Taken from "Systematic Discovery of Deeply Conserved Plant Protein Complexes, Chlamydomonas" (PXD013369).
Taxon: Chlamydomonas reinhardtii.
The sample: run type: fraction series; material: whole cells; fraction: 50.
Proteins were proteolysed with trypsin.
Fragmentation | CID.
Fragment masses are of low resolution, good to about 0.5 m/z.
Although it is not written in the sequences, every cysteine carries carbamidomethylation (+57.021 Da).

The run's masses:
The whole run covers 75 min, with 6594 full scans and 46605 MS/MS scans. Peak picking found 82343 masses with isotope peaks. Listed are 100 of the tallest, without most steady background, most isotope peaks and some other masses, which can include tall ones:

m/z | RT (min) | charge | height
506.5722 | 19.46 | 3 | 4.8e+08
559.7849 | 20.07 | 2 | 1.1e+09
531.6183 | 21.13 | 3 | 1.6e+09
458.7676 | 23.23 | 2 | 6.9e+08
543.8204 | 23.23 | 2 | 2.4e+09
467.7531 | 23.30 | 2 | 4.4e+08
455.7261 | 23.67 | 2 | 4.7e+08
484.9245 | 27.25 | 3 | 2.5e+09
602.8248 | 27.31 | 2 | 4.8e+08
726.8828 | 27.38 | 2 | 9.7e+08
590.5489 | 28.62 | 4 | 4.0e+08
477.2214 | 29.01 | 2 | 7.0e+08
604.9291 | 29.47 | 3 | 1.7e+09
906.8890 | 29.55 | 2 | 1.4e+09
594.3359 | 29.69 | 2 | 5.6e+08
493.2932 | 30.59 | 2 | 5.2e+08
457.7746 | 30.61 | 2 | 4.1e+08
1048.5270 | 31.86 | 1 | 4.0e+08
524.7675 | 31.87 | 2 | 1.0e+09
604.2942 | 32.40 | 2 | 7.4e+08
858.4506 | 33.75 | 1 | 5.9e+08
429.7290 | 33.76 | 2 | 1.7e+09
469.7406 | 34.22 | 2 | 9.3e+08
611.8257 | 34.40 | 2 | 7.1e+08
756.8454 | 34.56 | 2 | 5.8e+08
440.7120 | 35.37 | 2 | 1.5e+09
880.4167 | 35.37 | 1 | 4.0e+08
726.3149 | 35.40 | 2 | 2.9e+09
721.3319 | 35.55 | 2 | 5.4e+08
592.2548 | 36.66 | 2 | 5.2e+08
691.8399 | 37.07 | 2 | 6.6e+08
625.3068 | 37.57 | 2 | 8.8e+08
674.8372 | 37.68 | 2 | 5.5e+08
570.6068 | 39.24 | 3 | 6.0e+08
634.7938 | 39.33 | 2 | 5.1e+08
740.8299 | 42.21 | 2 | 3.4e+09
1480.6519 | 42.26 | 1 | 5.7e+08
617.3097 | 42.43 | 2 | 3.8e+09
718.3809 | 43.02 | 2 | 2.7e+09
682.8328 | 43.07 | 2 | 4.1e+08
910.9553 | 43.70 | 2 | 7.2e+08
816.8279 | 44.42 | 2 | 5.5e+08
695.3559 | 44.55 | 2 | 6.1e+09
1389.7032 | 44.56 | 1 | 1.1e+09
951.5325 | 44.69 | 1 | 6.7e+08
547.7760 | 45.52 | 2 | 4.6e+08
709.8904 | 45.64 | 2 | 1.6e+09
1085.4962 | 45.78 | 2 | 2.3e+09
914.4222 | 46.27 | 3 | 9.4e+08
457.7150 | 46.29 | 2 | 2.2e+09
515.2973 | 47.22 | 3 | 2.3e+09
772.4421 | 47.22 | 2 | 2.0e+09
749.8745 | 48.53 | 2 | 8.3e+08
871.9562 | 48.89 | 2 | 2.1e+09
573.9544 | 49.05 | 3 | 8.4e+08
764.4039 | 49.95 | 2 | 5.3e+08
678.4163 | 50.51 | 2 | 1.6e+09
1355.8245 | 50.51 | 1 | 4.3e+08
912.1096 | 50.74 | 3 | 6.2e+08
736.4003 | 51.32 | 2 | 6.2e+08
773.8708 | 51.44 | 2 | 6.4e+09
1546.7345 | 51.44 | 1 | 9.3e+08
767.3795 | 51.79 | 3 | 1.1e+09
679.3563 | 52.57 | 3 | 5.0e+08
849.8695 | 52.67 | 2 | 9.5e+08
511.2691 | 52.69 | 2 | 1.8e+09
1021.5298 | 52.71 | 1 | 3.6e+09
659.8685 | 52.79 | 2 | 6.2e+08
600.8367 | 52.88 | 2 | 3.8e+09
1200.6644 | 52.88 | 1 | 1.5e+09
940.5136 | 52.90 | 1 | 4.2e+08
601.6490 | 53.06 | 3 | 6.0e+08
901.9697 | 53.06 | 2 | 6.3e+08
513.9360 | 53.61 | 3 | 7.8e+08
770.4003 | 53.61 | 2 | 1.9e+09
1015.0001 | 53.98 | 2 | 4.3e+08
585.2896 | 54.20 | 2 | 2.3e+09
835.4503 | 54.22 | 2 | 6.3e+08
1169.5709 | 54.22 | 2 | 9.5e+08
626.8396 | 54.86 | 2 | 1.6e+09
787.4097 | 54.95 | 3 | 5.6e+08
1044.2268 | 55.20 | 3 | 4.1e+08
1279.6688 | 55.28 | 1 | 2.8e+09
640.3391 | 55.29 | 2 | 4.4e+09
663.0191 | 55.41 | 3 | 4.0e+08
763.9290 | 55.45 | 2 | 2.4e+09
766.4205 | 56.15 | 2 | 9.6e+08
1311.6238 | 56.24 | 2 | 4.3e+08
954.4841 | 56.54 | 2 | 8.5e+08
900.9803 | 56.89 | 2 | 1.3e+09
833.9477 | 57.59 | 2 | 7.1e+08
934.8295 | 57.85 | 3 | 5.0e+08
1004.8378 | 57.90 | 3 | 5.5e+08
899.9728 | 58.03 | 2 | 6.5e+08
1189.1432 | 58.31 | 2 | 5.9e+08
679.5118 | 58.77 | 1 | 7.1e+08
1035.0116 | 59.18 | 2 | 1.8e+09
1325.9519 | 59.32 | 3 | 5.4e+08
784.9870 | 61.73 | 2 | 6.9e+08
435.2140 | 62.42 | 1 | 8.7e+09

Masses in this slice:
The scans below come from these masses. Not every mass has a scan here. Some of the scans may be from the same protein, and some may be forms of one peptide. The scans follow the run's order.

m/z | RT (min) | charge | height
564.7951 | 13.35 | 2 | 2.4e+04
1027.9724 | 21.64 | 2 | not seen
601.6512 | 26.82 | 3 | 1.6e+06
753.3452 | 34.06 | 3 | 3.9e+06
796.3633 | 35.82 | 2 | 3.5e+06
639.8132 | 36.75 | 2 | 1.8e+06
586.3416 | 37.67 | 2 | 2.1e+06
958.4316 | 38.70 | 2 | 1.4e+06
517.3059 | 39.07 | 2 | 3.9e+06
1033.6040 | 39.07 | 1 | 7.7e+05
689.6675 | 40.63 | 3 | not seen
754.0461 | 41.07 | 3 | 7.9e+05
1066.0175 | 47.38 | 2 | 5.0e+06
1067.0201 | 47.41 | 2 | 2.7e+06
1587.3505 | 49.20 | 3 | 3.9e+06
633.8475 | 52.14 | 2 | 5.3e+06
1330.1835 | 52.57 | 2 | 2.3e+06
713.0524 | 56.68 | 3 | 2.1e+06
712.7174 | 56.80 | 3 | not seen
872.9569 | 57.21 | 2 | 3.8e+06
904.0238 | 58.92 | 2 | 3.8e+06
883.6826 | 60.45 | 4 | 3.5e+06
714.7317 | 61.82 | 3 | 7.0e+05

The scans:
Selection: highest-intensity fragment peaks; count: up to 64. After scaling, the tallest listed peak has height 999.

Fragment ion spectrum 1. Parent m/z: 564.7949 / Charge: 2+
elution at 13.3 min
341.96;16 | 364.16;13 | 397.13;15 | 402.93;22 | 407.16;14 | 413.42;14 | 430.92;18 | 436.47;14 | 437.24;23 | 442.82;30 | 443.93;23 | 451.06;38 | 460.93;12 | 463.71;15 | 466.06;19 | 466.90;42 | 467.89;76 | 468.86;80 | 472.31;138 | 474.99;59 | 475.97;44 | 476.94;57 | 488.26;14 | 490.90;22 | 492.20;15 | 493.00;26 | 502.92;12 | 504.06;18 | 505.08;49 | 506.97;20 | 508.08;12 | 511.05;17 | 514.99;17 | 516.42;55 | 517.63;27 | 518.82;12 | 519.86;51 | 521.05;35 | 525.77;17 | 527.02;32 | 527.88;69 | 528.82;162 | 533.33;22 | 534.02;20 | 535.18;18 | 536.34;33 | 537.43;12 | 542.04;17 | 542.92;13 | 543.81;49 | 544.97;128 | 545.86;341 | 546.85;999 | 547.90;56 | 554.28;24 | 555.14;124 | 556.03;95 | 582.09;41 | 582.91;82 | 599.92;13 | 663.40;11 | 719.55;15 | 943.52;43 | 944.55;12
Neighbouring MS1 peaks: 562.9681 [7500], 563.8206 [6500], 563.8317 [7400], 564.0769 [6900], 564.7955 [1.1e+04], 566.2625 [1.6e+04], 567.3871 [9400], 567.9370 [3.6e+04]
Peptide call: GKPNNAPATMK, probability 90%
Identified fragments: {"472.31": "y_9^2", "493.00": "b_5-H2O", "546.85": "y_5", "547.90": "y_5 M+1", "582.09": "b_6"}

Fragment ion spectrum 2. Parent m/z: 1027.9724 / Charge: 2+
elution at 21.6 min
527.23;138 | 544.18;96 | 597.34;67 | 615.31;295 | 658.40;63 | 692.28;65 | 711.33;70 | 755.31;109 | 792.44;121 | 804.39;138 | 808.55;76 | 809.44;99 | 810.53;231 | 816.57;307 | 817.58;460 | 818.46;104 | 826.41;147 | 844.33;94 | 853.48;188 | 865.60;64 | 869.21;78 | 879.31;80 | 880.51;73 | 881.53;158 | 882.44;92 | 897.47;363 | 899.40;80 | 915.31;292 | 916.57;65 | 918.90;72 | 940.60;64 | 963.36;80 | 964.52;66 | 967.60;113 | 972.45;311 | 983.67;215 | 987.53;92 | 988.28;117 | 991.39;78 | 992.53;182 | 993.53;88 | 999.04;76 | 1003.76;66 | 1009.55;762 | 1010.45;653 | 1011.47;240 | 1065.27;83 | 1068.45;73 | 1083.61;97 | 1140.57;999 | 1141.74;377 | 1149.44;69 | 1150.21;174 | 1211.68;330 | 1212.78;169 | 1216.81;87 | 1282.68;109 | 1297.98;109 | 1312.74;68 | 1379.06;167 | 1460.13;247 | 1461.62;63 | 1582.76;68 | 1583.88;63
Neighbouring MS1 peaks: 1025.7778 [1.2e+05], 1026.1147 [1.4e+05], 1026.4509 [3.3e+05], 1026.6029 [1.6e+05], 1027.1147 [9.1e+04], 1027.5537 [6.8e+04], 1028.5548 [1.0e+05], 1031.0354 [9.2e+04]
Peptide call: TGAAATGGDAAAPAPAADGAEGER, probability 90%
Identified fragments: {"544.18": "y_5-NH3", "597.34": "y_13-H2O^2", "755.31": "b_10-H2O", "804.39": "y_8", "826.41": "b_11-H2O", "844.33": "b_11", "897.47": "b_12-H2O", "915.31": "b_12", "972.45": "y_10", "1083.61": "b_14", "1140.57": "y_12", "1141.74": "y_12 M+1", "1211.68": "y_13", "1212.78": "y_13 M+1", "1282.68": "y_14", "1582.76": "y_18", "1583.88": "y_18 M+1"}

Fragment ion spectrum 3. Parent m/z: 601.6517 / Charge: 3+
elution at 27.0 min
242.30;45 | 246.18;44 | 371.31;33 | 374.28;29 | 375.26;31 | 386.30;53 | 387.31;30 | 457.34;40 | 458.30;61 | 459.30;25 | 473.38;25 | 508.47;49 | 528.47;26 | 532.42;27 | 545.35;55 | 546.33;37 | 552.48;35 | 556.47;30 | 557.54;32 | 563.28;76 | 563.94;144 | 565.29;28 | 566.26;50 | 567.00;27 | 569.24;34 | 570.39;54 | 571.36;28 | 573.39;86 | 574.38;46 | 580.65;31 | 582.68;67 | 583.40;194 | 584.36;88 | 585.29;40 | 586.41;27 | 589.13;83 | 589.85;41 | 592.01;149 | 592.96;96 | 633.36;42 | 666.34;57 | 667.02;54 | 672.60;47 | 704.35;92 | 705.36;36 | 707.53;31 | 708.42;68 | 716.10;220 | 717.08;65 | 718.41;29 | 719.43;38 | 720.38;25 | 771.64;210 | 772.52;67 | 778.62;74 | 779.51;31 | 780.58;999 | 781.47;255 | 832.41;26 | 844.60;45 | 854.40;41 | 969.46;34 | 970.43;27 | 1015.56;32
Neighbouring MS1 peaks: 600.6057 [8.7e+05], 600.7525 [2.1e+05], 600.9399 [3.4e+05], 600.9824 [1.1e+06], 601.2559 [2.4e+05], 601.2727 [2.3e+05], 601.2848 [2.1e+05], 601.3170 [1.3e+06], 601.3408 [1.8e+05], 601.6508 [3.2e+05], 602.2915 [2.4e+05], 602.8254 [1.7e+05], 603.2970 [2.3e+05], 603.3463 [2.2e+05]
Peptide call: LKEVEEQLKAEEEAR at M+2, probability 99%
Identified fragments: {"242.30": "b_2", "246.18": "y_2", "371.31": "b_3", "375.26": "y_3", "473.38": "y_8^2", "633.36": "y_5", "666.34": "y_11^2", "704.35": "y_6", "705.36": "y_6 M+1", "716.10": "y_12^2", "771.64": "y_13-H2O^2", "780.58": "y_13^2", "832.41": "y_7", "844.60": "y_14^2", "969.46": "b_8"}

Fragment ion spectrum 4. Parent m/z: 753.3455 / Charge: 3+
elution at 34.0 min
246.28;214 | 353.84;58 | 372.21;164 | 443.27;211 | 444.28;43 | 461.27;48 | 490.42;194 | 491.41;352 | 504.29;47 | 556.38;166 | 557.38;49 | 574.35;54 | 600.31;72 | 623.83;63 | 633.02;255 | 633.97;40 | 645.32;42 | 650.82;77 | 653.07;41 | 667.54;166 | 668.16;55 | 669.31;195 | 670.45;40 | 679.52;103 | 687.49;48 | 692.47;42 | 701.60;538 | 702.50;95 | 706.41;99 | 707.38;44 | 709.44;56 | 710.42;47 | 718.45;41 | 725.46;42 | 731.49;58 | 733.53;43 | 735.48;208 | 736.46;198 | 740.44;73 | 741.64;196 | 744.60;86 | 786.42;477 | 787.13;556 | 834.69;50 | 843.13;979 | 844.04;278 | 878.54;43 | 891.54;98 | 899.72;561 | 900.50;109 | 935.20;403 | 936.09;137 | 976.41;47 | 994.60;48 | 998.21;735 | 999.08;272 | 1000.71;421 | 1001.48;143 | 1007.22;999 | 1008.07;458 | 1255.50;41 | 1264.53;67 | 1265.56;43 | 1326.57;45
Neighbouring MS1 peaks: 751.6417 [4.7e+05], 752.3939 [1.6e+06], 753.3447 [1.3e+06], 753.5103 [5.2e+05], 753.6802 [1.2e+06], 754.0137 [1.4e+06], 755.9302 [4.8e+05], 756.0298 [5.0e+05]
Peptide call: EEMALLAVHGAEGEDGCKDAR, probability 99%
Identified fragments: {"246.28": "y_2", "353.84": "y_6^2", "372.21": "b_3-H2O", "443.27": "b_4-H2O", "444.28": "b_4-H2O M+1", "461.27": "b_4", "504.29": "y_9^2", "556.38": "b_5-H2O or y_16-H2O^3", "574.35": "b_5", "633.02": "y_12^2", "667.54": "y_19^3", "669.31": "b_6-H2O", "670.45": "b_6-H2O M+1", "687.49": "b_6", "692.47": "y_13-H2O^2", "701.60": "y_13^2", "706.41": "y_6", "707.38": "y_6 M+1", "740.44": "b_7-H2O", "786.42": "y_15^2", "843.13": "y_16^2", "899.72": "y_17^2", "935.20": "y_18^2", "976.41": "b_9-H2O", "994.60": "b_9", "998.21": "b_19-H2O^2", "1000.71": "y_19^2", "1007.22": "b_19^2 or y_9", "1264.53": "y_12", "1265.56": "y_12 M+1"}

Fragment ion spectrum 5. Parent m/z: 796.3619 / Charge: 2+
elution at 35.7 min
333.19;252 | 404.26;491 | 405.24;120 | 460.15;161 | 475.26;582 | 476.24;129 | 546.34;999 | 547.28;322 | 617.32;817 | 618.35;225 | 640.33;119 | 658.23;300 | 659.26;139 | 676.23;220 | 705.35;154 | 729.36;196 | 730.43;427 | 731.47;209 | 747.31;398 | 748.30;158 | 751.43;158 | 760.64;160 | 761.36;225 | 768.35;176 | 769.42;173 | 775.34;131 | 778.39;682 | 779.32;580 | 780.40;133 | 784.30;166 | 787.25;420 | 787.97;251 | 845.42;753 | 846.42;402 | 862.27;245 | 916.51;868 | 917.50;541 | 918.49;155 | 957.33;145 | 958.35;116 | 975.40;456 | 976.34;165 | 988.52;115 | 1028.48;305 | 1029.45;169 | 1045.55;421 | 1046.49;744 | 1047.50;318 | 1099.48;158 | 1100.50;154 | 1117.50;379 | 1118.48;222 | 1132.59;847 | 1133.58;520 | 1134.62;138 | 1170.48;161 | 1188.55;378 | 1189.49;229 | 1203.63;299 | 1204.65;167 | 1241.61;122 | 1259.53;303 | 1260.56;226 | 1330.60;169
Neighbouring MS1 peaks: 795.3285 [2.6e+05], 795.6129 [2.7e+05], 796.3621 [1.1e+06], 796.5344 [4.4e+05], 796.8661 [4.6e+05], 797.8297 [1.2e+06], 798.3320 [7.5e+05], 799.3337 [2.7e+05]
Peptide call: SGDEASEADLAAAAASR, probability 99%
Identified fragments: {"333.19": "y_3", "404.26": "y_4", "405.24": "y_4 M+1", "460.15": "b_5", "475.26": "y_5", "476.24": "y_5 M+1", "546.34": "y_6", "617.32": "y_7", "618.35": "y_7 M+1", "658.23": "b_7-H2O", "659.26": "b_7-H2O M+1", "676.23": "b_7", "729.36": "b_8-H2O", "730.43": "y_8", "731.47": "y_8 M+1", "747.31": "b_8", "748.30": "b_8 M+1", "787.25": "precursor-H2O^2", "845.42": "y_9", "846.42": "y_9 M+1", "862.27": "b_9", "916.51": "y_10", "917.50": "y_10 M+1", "957.33": "b_10-H2O", "975.40": "b_10", "976.34": "b_10 M+1", "1028.48": "b_11-H2O or y_11-NH3", "1045.55": "y_11", "1046.49": "b_11", "1047.50": "b_11 M+1", "1099.48": "b_12-H2O", "1117.50": "b_12", "1118.48": "b_12 M+1", "1132.59": "y_12", "1133.58": "y_12 M+1", "1170.48": "b_13-H2O", "1188.55": "b_13", "1189.49": "b_13 M+1", "1203.63": "y_13", "1204.65": "y_13 M+1", "1241.61": "b_14-H2O", "1259.53": "b_14", "1260.56": "b_14 M+1", "1330.60": "b_15"}

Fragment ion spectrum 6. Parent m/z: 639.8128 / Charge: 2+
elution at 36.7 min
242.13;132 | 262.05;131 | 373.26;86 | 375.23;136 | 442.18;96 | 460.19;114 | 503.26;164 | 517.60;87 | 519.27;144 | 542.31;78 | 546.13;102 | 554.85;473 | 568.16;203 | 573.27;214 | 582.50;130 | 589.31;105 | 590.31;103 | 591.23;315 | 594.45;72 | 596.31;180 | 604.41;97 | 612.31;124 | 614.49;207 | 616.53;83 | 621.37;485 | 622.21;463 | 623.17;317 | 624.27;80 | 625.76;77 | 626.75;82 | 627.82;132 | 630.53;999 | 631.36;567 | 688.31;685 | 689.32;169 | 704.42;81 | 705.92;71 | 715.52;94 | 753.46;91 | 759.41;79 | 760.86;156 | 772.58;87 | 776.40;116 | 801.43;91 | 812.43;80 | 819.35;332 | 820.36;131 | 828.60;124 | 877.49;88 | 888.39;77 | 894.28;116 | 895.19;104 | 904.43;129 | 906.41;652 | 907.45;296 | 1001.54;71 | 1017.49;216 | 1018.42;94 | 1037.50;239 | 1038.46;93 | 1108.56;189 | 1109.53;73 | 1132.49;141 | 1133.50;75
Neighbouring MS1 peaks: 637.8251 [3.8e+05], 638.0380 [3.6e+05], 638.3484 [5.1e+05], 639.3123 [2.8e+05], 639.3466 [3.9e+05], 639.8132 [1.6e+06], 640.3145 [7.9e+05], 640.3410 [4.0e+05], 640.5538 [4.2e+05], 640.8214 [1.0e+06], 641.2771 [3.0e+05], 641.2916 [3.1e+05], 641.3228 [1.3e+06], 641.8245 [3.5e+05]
Peptide call: GIAMSMGQQLDK, probability 99%
Identified fragments: {"242.13": "b_3", "262.05": "y_2", "373.26": "b_4", "375.23": "y_3", "442.18": "b_5-H2O", "460.19": "b_5", "503.26": "y_4", "519.27": "y_9^2", "554.85": "y_10^2", "573.27": "b_6-H2O", "591.23": "b_6", "630.53": "precursor-H2O^2", "688.31": "y_6", "689.32": "y_6 M+1", "759.41": "b_8-NH3", "776.40": "b_8", "819.35": "y_7", "820.36": "y_7 M+1", "888.39": "y_8-H2O", "904.43": "b_9", "906.41": "y_8", "907.45": "y_8 M+1", "1017.49": "b_10", "1018.42": "b_10 M+1", "1037.50": "y_9", "1038.46": "y_9 M+1", "1108.56": "y_10", "1109.53": "y_10 M+1", "1132.49": "b_11", "1133.50": "b_11 M+1"}

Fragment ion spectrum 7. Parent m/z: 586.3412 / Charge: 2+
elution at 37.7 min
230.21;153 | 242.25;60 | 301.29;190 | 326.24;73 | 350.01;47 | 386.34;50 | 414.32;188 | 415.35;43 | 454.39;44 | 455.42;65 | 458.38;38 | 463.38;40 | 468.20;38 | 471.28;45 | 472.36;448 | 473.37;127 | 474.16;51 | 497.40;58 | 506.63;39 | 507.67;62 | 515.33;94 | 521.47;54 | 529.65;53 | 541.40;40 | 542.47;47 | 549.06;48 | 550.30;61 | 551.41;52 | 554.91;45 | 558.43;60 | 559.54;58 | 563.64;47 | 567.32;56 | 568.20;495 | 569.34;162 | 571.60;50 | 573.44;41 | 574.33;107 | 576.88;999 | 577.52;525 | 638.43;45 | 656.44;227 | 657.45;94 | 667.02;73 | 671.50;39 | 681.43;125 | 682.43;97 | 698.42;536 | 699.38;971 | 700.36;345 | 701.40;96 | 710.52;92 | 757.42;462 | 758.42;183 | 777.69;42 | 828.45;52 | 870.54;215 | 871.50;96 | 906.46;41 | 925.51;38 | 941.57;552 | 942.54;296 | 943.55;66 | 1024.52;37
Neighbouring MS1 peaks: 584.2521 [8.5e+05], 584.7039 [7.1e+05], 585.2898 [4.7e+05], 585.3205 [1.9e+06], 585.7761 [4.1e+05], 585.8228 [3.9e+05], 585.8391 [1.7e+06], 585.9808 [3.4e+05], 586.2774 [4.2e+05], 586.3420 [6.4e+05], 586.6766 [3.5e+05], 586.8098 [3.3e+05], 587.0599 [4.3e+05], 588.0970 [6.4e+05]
Peptide call: TQALTALPEVK at M+1, probability 99%
Identified fragments: {"230.21": "b_2", "301.29": "b_3", "386.34": "a_4", "414.32": "b_4", "415.35": "b_4 M+1", "454.39": "y_4-H2O", "471.28": "y_9^2", "472.36": "y_4", "473.37": "y_4 M+1", "497.40": "b_5-H2O", "515.33": "b_5", "567.32": "y_5-H2O", "576.88": "precursor-H2O^2", "638.43": "y_6-H2O", "656.44": "y_6", "657.45": "y_6 M+1", "681.43": "b_7-H2O", "699.38": "b_7", "700.36": "b_7 M+1", "757.42": "y_7", "758.42": "y_7 M+1", "870.54": "y_8", "871.50": "y_8 M+1", "925.51": "b_9", "941.57": "y_9", "942.54": "y_9 M+1", "1024.52": "b_10"}

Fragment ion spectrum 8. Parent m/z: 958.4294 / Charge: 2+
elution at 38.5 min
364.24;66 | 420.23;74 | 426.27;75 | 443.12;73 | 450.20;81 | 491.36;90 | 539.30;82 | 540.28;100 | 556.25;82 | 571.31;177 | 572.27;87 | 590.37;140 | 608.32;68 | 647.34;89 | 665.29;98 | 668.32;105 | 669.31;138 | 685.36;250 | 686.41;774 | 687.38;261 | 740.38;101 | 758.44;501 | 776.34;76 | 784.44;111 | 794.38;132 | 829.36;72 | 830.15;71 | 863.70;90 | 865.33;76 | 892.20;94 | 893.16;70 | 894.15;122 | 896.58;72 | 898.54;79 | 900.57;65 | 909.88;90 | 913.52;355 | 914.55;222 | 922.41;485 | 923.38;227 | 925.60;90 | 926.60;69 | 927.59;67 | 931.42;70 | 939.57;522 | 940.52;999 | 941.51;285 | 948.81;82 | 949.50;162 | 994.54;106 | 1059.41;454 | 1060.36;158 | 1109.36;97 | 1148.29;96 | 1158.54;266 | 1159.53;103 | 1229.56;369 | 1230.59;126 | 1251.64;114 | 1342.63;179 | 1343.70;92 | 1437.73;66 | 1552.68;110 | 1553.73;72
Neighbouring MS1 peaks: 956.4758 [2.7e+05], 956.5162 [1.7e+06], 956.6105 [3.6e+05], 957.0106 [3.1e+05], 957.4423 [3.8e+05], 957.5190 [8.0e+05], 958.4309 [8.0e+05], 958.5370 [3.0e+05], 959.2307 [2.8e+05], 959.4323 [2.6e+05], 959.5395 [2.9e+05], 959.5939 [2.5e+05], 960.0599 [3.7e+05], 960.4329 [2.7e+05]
Compared with scan 4, this peptide measures about 342.17 Da lighter. Recurring here: that scan's b_6 and b_9. Shifted by that mass: that scan's y_6 to 364.24 (y_3 here), y_12 to 922.41 (y_9 here).
Peptide call: EEMALLAVHGAEGEDGCK, probability 99%
Identified fragments: {"364.24": "y_3", "443.12": "b_4-H2O", "556.25": "b_5-H2O", "608.32": "y_5", "647.34": "y_6-H2O", "665.29": "y_6", "669.31": "b_6-H2O", "687.38": "b_6", "740.38": "b_7-H2O", "758.44": "b_7", "776.34": "y_7-H2O", "794.38": "y_7", "865.33": "y_8", "894.15": "y_17^2", "922.41": "y_9", "923.38": "y_9 M+1", "949.50": "precursor-H2O^2", "994.54": "b_9", "1059.41": "y_10", "1060.36": "y_10 M+1", "1158.54": "y_11", "1159.53": "y_11 M+1", "1229.56": "y_12", "1230.59": "y_12 M+1", "1251.64": "b_12", "1342.63": "y_13", "1343.70": "y_13 M+1", "1552.68": "b_15", "1553.73": "b_15 M+1"}

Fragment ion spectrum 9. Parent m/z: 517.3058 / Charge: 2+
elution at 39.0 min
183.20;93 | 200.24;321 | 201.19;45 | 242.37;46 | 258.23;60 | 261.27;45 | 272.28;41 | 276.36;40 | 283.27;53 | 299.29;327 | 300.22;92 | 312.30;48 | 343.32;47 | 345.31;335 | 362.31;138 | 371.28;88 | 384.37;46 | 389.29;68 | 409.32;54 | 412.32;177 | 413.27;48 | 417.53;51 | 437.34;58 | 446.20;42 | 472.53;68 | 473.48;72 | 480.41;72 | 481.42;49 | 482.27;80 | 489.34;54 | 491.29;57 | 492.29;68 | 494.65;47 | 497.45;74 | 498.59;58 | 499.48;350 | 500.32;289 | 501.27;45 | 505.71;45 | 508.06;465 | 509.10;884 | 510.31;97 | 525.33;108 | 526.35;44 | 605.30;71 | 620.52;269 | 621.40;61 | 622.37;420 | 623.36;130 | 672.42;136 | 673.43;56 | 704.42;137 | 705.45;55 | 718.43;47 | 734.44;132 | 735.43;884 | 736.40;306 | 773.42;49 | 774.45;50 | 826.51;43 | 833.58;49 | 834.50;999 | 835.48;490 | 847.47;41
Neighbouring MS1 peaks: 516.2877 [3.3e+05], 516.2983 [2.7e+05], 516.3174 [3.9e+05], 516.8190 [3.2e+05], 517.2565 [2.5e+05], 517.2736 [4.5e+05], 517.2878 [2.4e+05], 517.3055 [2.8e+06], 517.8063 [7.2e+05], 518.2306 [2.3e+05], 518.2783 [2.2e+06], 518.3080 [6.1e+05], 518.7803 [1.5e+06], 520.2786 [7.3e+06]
Peptide call: AQVLLFTNK, probability 99%
Identified fragments: {"183.20": "b_2-NH3", "200.24": "b_2", "261.27": "y_2", "299.29": "b_3", "362.31": "y_3", "412.32": "b_4", "413.27": "b_4 M+1", "482.27": "y_8^2", "491.29": "y_4-H2O", "492.29": "y_4-NH3", "508.06": "precursor-H2O^2", "525.33": "b_5", "526.35": "b_5 M+1", "605.30": "y_5-NH3", "622.37": "y_5", "623.36": "y_5 M+1", "672.42": "b_6", "673.43": "b_6 M+1", "718.43": "y_6-NH3", "735.43": "y_6", "736.40": "y_6 M+1", "773.42": "b_7", "834.50": "y_7", "835.48": "y_7 M+1"}

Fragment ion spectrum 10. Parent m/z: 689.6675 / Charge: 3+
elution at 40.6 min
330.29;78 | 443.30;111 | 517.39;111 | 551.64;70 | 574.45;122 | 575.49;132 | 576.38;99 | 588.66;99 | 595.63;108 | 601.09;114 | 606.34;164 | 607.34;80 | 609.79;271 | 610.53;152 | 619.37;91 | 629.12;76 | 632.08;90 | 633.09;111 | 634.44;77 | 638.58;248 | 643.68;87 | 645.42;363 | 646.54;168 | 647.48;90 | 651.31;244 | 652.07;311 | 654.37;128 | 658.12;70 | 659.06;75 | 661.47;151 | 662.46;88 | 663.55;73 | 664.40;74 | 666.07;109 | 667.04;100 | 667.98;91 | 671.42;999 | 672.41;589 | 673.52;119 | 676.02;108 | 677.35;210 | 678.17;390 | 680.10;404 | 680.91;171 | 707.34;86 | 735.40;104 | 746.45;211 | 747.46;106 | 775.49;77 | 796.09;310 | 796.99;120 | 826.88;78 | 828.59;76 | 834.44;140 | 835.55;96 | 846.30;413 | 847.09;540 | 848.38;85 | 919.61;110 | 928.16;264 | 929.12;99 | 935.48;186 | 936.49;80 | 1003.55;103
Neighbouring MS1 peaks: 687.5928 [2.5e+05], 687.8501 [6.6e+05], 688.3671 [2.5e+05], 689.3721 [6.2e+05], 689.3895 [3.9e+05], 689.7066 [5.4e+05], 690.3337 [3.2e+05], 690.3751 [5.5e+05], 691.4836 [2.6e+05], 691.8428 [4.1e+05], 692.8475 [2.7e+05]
Peptide call: NPYTGELAKEDLEYNGPR at M+1, probability 99%
Identified fragments: {"443.30": "y_4", "606.34": "y_5", "607.34": "y_5 M+1", "609.79": "b_11^2", "735.40": "y_6", "775.49": "b_7", "796.09": "y_14^2", "846.30": "b_8 or y_15^2", "848.38": "y_7", "928.16": "y_16^2"}

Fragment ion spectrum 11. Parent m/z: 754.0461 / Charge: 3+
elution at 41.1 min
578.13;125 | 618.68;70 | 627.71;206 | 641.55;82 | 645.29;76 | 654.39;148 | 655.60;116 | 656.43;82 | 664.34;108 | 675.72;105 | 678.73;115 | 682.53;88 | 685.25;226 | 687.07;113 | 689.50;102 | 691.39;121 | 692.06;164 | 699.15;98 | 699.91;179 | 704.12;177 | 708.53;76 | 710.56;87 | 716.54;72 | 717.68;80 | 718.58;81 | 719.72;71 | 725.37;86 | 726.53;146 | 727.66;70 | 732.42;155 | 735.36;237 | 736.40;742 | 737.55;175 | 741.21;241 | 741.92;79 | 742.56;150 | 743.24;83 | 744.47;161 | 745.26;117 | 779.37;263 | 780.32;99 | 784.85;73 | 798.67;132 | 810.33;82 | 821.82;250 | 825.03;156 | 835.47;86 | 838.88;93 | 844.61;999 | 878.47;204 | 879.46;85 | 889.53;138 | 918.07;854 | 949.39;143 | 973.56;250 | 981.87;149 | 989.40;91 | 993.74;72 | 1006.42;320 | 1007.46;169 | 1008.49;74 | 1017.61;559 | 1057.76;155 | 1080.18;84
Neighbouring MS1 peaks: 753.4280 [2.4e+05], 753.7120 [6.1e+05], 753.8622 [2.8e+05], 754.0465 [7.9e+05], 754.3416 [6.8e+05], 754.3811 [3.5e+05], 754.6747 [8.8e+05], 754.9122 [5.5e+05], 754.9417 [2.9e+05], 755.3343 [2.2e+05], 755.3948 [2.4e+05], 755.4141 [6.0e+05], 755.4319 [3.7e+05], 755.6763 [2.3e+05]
Peptide call: KVAQNLQGMALVGAVDCNDQK at M+1, probability 85%; else something unlisted, probability 15%
Identified fragments: {"578.13": "b_11^2", "627.71": "b_12^2", "645.29": "y_12^2", "654.39": "b_6", "664.34": "y_5", "691.39": "b_14^2", "741.21": "b_15^2", "779.37": "y_6", "780.32": "y_6 M+1", "798.67": "b_16^2", "878.47": "y_7 or b_17^2", "949.39": "y_8", "1006.42": "y_9", "1007.46": "y_9 M+1"}

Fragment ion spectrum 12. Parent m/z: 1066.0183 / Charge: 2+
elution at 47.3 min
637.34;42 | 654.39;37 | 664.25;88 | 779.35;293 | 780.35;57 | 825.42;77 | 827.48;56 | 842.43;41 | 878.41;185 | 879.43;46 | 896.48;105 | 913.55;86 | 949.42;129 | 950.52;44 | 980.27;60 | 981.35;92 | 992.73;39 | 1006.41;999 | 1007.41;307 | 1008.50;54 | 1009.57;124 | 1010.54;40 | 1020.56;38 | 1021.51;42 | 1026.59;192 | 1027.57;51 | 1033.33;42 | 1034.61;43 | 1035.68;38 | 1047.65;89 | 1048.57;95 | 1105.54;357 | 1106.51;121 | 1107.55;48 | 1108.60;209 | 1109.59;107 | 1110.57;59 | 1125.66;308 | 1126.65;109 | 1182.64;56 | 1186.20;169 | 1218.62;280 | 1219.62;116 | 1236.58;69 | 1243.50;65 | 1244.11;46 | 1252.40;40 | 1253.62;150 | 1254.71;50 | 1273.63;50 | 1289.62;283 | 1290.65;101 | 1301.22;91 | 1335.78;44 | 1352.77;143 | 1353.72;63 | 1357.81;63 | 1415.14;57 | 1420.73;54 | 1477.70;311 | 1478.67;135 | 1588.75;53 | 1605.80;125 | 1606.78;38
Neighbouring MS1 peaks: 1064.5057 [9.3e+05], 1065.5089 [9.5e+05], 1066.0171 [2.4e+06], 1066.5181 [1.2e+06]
Peptide call: VAQNLQGMALVGAVDCNDQK, probability 99%
Identified fragments: {"637.34": "b_6-NH3", "654.39": "b_6", "664.25": "y_5", "779.35": "y_6", "780.35": "y_6 M+1", "825.42": "b_8-NH3", "842.43": "b_8", "878.41": "y_7", "879.43": "y_7 M+1", "896.48": "b_9-NH3", "913.55": "b_9", "949.42": "y_8", "950.52": "y_8 M+1", "1006.41": "y_9", "1007.41": "y_9 M+1", "1009.57": "b_10-NH3", "1010.54": "b_10-NH3 M+1", "1026.59": "b_10", "1027.57": "b_10 M+1", "1105.54": "y_10", "1106.51": "y_10 M+1", "1108.60": "b_11-NH3", "1109.59": "b_11-NH3 M+1", "1125.66": "b_11", "1126.65": "b_11 M+1", "1182.64": "b_12", "1218.62": "y_11", "1219.62": "y_11 M+1", "1236.58": "b_13-NH3", "1253.62": "b_13", "1254.71": "b_13 M+1", "1289.62": "y_12", "1290.65": "y_12 M+1", "1335.78": "b_14-NH3", "1352.77": "b_14", "1353.72": "b_14 M+1", "1420.73": "y_13", "1477.70": "y_14", "1478.67": "y_14 M+1", "1588.75": "y_15-NH3", "1605.80": "y_15", "1606.78": "y_15 M+1"}

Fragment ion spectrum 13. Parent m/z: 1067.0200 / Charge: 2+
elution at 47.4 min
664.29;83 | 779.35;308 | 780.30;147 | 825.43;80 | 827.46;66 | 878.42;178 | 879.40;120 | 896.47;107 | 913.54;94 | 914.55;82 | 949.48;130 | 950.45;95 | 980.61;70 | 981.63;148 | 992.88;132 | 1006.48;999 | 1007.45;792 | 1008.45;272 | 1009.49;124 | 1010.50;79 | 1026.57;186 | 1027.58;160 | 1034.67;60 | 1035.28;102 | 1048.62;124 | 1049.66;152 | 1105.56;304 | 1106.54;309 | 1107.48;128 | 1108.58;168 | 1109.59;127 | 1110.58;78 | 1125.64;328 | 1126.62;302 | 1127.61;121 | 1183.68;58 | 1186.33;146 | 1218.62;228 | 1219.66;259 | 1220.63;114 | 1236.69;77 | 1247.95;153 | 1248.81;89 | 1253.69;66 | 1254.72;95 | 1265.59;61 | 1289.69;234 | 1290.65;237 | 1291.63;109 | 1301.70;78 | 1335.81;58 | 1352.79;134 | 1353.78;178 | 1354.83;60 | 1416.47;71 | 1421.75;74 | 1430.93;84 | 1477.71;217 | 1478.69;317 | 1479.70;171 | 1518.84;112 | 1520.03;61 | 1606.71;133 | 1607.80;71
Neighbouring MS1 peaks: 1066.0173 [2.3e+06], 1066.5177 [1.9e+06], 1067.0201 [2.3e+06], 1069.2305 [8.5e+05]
Peptide call: VAQNLQGMALVGAVDCNDQK at M+2, probability 90%
Identified fragments: {"664.29": "y_5", "779.35": "y_6", "780.30": "y_6 M+1", "825.43": "b_8-NH3", "878.42": "y_7", "879.40": "y_7 M+1", "896.47": "b_9-NH3", "913.54": "b_9", "949.48": "y_8", "950.45": "y_8 M+1", "1006.48": "y_9", "1007.45": "y_9 M+1", "1026.57": "b_10", "1105.56": "y_10", "1108.58": "b_11-NH3", "1109.59": "b_11-NH3 M+1", "1125.64": "b_11", "1218.62": "y_11", "1236.69": "b_13-NH3", "1253.69": "b_13", "1289.69": "y_12", "1290.65": "y_12 M+1", "1335.81": "b_14-NH3", "1352.79": "b_14", "1477.71": "y_14"}

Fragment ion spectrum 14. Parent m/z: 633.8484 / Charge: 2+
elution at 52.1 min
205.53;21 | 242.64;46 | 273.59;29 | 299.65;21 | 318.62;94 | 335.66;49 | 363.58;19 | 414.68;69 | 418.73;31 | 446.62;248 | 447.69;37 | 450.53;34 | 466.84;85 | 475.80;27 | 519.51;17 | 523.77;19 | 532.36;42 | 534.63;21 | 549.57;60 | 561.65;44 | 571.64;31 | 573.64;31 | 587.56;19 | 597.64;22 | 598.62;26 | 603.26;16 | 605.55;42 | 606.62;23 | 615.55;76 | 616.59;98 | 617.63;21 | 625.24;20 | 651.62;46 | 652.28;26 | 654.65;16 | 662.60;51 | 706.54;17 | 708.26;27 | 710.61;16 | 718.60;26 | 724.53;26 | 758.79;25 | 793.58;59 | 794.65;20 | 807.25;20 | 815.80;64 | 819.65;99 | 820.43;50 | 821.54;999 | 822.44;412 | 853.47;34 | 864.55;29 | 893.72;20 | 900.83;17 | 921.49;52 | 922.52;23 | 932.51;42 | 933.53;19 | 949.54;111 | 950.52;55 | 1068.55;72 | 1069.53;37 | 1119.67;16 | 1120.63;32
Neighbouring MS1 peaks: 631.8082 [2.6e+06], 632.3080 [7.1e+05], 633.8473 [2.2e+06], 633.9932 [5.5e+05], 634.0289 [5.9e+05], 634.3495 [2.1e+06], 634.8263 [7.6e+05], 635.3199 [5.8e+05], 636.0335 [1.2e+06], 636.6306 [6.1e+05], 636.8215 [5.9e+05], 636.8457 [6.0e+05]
Peptide call: FGLQPYFGPLK, probability 99%
Identified fragments: {"205.53": "b_2", "318.62": "b_3", "414.68": "y_4", "446.62": "b_4", "447.69": "b_4 M+1", "561.65": "y_5", "821.54": "y_7", "822.44": "y_7 M+1", "893.72": "b_8-NH3", "949.54": "y_8", "950.52": "y_8 M+1"}

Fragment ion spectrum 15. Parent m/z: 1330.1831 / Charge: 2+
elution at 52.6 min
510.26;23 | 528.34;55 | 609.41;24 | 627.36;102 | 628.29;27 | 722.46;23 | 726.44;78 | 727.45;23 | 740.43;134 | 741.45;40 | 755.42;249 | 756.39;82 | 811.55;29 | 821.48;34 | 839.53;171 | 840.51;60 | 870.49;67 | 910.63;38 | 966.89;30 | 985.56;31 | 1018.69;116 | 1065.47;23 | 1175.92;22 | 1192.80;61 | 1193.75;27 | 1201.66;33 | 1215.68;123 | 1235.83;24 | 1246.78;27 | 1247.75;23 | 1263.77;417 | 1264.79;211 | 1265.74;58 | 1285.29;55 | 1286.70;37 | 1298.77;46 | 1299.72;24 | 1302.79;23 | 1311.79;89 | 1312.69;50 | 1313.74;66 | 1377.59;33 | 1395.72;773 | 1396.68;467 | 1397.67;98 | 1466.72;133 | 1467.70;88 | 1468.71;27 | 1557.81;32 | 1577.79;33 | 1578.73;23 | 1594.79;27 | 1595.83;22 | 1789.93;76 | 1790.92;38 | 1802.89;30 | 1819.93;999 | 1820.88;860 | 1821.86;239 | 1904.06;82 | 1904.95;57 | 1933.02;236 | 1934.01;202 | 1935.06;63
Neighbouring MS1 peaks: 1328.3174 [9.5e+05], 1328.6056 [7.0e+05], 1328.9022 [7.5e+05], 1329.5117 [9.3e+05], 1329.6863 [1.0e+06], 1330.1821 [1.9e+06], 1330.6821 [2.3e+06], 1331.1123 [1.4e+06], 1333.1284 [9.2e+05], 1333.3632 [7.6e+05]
Peptide call: VPSMLVVLPQQAPPSEDDPAGAGGGLR at M+1, probability 85%; else something unlisted, probability 15%
Identified fragments: {"510.26": "b_5-H2O", "528.34": "b_5", "609.41": "b_6-H2O", "627.36": "b_6", "628.29": "b_6 M+1", "726.44": "b_7", "727.45": "b_7 M+1", "755.42": "y_9", "756.39": "y_9 M+1", "811.55": "a_8", "821.48": "b_8-H2O", "839.53": "b_8", "840.51": "b_8 M+1", "870.49": "y_10", "910.63": "y_19^2", "985.56": "y_11", "1192.80": "b_11", "1193.75": "b_11 M+1", "1201.66": "y_13", "1235.83": "a_12", "1246.78": "b_12-NH3", "1247.75": "b_12-NH3 M+1", "1263.77": "b_12", "1264.79": "b_12 M+1", "1298.77": "y_14", "1299.72": "y_14 M+1", "1377.59": "y_15-H2O", "1395.72": "y_15", "1396.68": "y_15 M+1", "1466.72": "y_16", "1467.70": "y_16 M+1", "1577.79": "y_17-NH3", "1578.73": "y_17-NH3 M+1", "1594.79": "y_17", "1595.83": "y_17 M+1", "1802.89": "y_19-NH3", "1819.93": "y_19", "1820.88": "y_19 M+1", "1904.06": "b_18", "1904.95": "b_18 M+1", "1933.02": "y_20", "1934.01": "y_20 M+1"}

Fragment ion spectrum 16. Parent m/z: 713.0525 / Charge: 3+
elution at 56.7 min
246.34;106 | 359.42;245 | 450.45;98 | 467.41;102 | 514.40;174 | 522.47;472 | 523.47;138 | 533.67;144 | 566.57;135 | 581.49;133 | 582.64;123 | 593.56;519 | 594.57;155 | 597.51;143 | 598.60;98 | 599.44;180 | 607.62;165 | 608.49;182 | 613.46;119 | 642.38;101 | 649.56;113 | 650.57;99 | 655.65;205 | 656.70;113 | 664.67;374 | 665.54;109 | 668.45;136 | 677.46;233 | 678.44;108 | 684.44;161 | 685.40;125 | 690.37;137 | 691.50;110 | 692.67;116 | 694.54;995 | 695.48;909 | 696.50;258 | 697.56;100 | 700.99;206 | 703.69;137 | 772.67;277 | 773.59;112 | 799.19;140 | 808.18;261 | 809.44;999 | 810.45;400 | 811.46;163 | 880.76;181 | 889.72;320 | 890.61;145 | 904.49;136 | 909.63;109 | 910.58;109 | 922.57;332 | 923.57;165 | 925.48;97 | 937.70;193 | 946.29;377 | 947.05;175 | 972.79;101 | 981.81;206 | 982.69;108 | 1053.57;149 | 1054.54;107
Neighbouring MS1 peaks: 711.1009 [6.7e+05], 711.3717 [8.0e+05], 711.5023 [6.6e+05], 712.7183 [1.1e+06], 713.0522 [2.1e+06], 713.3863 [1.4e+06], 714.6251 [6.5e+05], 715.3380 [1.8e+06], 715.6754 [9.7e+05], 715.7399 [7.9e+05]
Peptide call: TAKPLVDSISAMLTDAYIAR at M+1, probability 99%
Identified fragments: {"246.34": "y_2", "359.42": "y_3", "522.47": "y_4", "523.47": "y_4 M+1", "593.56": "y_5", "594.57": "y_5 M+1", "655.65": "b_13-H2O^2 or y_18^3", "664.67": "b_13^2", "772.67": "b_15^2", "808.18": "b_16^2", "809.44": "y_7", "810.45": "y_7 M+1", "889.72": "b_17^2", "922.57": "y_8", "923.57": "y_8 M+1", "925.48": "b_9", "946.29": "b_18^2", "981.81": "b_19^2", "1053.57": "y_9", "1054.54": "y_9 M+1"}

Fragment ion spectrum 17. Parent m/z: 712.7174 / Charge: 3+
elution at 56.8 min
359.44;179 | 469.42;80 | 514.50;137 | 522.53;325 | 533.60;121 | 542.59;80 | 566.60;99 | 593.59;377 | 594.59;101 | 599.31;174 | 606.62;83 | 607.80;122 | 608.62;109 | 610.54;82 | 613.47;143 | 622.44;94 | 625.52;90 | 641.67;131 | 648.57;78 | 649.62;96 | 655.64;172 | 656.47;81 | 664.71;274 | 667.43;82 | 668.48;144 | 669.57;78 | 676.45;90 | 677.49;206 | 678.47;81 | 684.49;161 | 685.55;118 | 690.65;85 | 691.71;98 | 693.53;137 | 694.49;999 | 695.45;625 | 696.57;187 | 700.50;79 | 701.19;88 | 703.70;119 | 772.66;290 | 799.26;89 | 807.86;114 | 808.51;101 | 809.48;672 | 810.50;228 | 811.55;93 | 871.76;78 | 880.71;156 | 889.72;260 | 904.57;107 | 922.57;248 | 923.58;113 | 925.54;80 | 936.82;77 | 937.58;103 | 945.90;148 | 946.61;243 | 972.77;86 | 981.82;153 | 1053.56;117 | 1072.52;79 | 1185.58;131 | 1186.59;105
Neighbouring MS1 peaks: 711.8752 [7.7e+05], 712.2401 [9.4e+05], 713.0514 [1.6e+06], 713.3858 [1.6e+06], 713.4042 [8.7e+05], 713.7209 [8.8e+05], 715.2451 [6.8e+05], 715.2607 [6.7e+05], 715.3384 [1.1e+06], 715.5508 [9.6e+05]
Peptide call: TAKPLVDSISAMLTDAYIAR, probability 98%
Identified fragments: {"359.44": "y_3", "522.53": "y_4", "542.59": "b_11^2", "593.59": "y_5", "594.59": "y_5 M+1", "606.62": "y_11^2", "610.54": "b_6", "655.64": "b_13-H2O^2 or y_18^3", "664.71": "b_13^2", "772.66": "b_15^2", "799.26": "b_16-H2O^2", "809.48": "y_7", "810.50": "y_7 M+1", "889.72": "b_17^2", "922.57": "y_8", "923.58": "y_8 M+1", "925.54": "b_9", "981.82": "b_19^2", "1053.56": "y_9"}

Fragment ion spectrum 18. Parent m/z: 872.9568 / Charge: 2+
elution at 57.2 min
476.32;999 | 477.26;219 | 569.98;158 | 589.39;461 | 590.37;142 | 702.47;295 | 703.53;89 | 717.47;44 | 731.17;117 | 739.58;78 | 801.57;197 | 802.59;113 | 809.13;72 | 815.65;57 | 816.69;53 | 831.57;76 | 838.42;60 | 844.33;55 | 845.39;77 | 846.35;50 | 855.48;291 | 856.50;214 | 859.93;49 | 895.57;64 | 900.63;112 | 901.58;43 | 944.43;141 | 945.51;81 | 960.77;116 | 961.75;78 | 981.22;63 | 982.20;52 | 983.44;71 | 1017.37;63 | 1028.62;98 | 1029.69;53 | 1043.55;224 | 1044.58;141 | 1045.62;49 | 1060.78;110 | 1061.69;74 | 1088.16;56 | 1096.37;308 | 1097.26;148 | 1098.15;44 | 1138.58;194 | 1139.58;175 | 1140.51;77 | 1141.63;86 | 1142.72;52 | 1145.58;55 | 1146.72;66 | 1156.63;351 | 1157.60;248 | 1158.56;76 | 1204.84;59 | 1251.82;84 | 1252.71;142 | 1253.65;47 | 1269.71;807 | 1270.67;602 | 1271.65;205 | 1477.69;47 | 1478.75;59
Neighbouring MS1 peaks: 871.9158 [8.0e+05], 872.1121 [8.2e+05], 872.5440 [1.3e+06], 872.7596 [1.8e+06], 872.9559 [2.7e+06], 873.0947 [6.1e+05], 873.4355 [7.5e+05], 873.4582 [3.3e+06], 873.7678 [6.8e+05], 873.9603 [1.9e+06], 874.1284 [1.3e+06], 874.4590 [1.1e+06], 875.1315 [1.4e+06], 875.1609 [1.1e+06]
Peptide call: GADACELQVVLLPFGR, probability 99%
Identified fragments: {"476.32": "y_4", "477.26": "y_4 M+1", "589.39": "y_5", "590.37": "y_5 M+1", "702.47": "y_6", "703.53": "y_6 M+1", "717.47": "b_7", "801.57": "y_7", "802.59": "y_7 M+1", "809.13": "y_14^2", "845.39": "b_8", "846.35": "b_8 M+1", "900.63": "y_8", "901.58": "y_8 M+1", "944.43": "b_9", "945.51": "b_9 M+1", "1028.62": "y_9", "1029.69": "y_9 M+1", "1043.55": "b_10", "1044.58": "b_10 M+1", "1138.58": "b_11-H2O", "1141.63": "y_10", "1142.72": "y_10 M+1", "1156.63": "b_11", "1157.60": "b_11 M+1", "1252.71": "b_12-NH3", "1253.65": "b_12-NH3 M+1", "1269.71": "b_12"}

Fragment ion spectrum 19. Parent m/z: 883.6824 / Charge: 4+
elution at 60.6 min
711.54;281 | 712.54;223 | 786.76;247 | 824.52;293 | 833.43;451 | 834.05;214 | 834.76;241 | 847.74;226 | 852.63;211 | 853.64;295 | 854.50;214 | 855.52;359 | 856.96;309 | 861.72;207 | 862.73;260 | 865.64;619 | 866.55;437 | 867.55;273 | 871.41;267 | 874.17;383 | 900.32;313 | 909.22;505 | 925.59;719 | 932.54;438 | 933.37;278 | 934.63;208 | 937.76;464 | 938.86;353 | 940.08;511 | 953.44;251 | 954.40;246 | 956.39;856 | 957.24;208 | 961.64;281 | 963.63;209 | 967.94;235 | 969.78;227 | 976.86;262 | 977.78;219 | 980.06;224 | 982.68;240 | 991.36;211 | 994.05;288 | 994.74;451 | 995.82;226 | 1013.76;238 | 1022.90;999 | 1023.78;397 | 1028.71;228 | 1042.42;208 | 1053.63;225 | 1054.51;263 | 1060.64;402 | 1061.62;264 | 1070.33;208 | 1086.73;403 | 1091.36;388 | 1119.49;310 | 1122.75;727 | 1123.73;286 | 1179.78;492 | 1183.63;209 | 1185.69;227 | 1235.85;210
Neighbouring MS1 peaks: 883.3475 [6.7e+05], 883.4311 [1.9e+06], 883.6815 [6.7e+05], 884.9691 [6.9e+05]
Peptide call: DKEEIFEVGDEGMSLHDLAQLLQVDESDIVR at M+2, probability 90%
Identified fragments: {"833.43": "y_7", "909.22": "b_16^2", "932.54": "y_8", "933.37": "y_8 M+1", "982.68": "y_17^2", "1022.90": "b_18^2", "1060.64": "y_9", "1061.62": "y_9 M+1", "1122.75": "b_20^2", "1235.85": "b_22^2"}

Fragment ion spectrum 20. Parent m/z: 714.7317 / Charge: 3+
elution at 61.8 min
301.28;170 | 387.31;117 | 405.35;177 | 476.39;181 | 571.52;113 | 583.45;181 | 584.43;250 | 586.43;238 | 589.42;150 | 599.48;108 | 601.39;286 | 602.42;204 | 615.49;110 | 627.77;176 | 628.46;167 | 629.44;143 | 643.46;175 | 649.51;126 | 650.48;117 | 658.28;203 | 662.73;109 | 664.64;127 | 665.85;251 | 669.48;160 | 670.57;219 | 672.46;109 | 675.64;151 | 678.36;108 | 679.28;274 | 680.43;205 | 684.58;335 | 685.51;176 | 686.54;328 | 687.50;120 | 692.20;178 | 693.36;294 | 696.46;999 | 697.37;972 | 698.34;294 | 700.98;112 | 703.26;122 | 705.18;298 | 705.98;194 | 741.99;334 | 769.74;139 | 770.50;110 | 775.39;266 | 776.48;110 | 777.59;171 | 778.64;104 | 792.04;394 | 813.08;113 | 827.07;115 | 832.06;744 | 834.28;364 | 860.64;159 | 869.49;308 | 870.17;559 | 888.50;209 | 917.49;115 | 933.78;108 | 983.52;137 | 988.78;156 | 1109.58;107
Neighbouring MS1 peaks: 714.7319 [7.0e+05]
Peptide call: KGTGVQDLLTQLLWLAEEK, probability 99%
Identified fragments: {"405.35": "y_3", "476.39": "y_4", "571.52": "b_11^2 or b_6", "589.42": "y_5", "627.77": "b_12^2", "672.46": "y_11^2", "684.58": "b_13^2", "686.54": "b_7", "687.50": "b_7 M+1", "775.39": "y_6", "776.48": "y_6 M+1", "777.59": "b_14^2 or y_13-H2O^2", "834.28": "b_15^2", "869.49": "b_16^2", "888.50": "y_7"}

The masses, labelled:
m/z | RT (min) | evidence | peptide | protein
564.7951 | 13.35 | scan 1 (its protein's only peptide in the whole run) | GKPNNAPATMK | Uncharacterized protein (A8J276) (rests on one peptide)
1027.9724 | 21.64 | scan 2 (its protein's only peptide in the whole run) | TGAAATGGDAAAPAPAADGAEGER | DIRP domain-containing protein (A0A2K3CZM3) (rests on one peptide)
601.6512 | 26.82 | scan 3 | LKEVEEQLKAEEEAR at M+2 | protein disulfide-isomerase (A0A2K3DJK2)
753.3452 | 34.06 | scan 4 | EEMALLAVHGAEGEDGCKDAR | protein disulfide-isomerase (A0A2K3DJK2)
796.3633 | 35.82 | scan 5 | SGDEASEADLAAAAASR | protein disulfide-isomerase (A0A2K3DJK2)
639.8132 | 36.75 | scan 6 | GIAMSMGQQLDK | Translation initiation factor IF-2, chloroplastic (A0A2K3DKN2)
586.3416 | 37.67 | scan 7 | TQALTALPEVK at M+1 | protein disulfide-isomerase (A0A2K3DJK2)
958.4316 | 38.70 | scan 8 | EEMALLAVHGAEGEDGCK | protein disulfide-isomerase (A0A2K3DJK2)
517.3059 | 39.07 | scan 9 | AQVLLFTNK | protein disulfide-isomerase (A0A2K3DJK2)
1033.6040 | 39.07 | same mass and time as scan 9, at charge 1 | AQVLLFTNK | protein disulfide-isomerase (A0A2K3DJK2)
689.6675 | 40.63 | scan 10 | NPYTGELAKEDLEYNGPR at M+1 | protein disulfide-isomerase (A0A2K3DJK2)
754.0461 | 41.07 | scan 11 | KVAQNLQGMALVGAVDCNDQK at M+1 | protein disulfide-isomerase (A0A2K3DJK2)
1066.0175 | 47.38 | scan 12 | VAQNLQGMALVGAVDCNDQK | protein disulfide-isomerase (A0A2K3DJK2)
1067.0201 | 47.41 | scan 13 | VAQNLQGMALVGAVDCNDQK at M+2 | protein disulfide-isomerase (A0A2K3DJK2)
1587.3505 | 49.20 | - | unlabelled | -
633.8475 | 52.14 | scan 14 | FGLQPYFGPLK | protein disulfide-isomerase (A0A2K3DJK2)
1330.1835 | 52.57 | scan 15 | VPSMLVVLPQQAPPSEDDPAGAGGGLR at M+1 | protein disulfide-isomerase (A0A2K3DJK2)
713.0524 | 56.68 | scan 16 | TAKPLVDSISAMLTDAYIAR at M+1 | protein disulfide-isomerase (A0A2K3DJK2)
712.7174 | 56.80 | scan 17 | TAKPLVDSISAMLTDAYIAR | protein disulfide-isomerase (A0A2K3DJK2)
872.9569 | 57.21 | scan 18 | GADACELQVVLLPFGR | protein disulfide-isomerase (A0A2K3DJK2)
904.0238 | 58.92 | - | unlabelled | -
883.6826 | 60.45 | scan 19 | DKEEIFEVGDEGMSLHDLAQLLQVDESDIVR at M+2 | Translation initiation factor IF-2, chloroplastic (A0A2K3DKN2)
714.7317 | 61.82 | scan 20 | KGTGVQDLLTQLLWLAEEK | Translation initiation factor IF-2, chloroplastic (A0A2K3DKN2)

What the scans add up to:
- Scans 3, 4, 5, 7, 8, 9, 10, 11, 12, 13, 14, 15, 16, 17 and 18: 13 peptides of protein disulfide-isomerase (CHLRE_07g326600v5, A0A2K3DJK2). These scans cover residues 28-48, 75-112, 132-140, 260-280, 328-343, 452-489, 646-673 and 723-737 of its 767 residues.
- Scans 6, 19 and 20: 3 peptides of Translation initiation factor IF-2, chloroplastic (CHLRE_07g341850v5, A0A2K3DKN2). These scans cover residues 349-379, 385-396 and 591-609 of its 966 residues.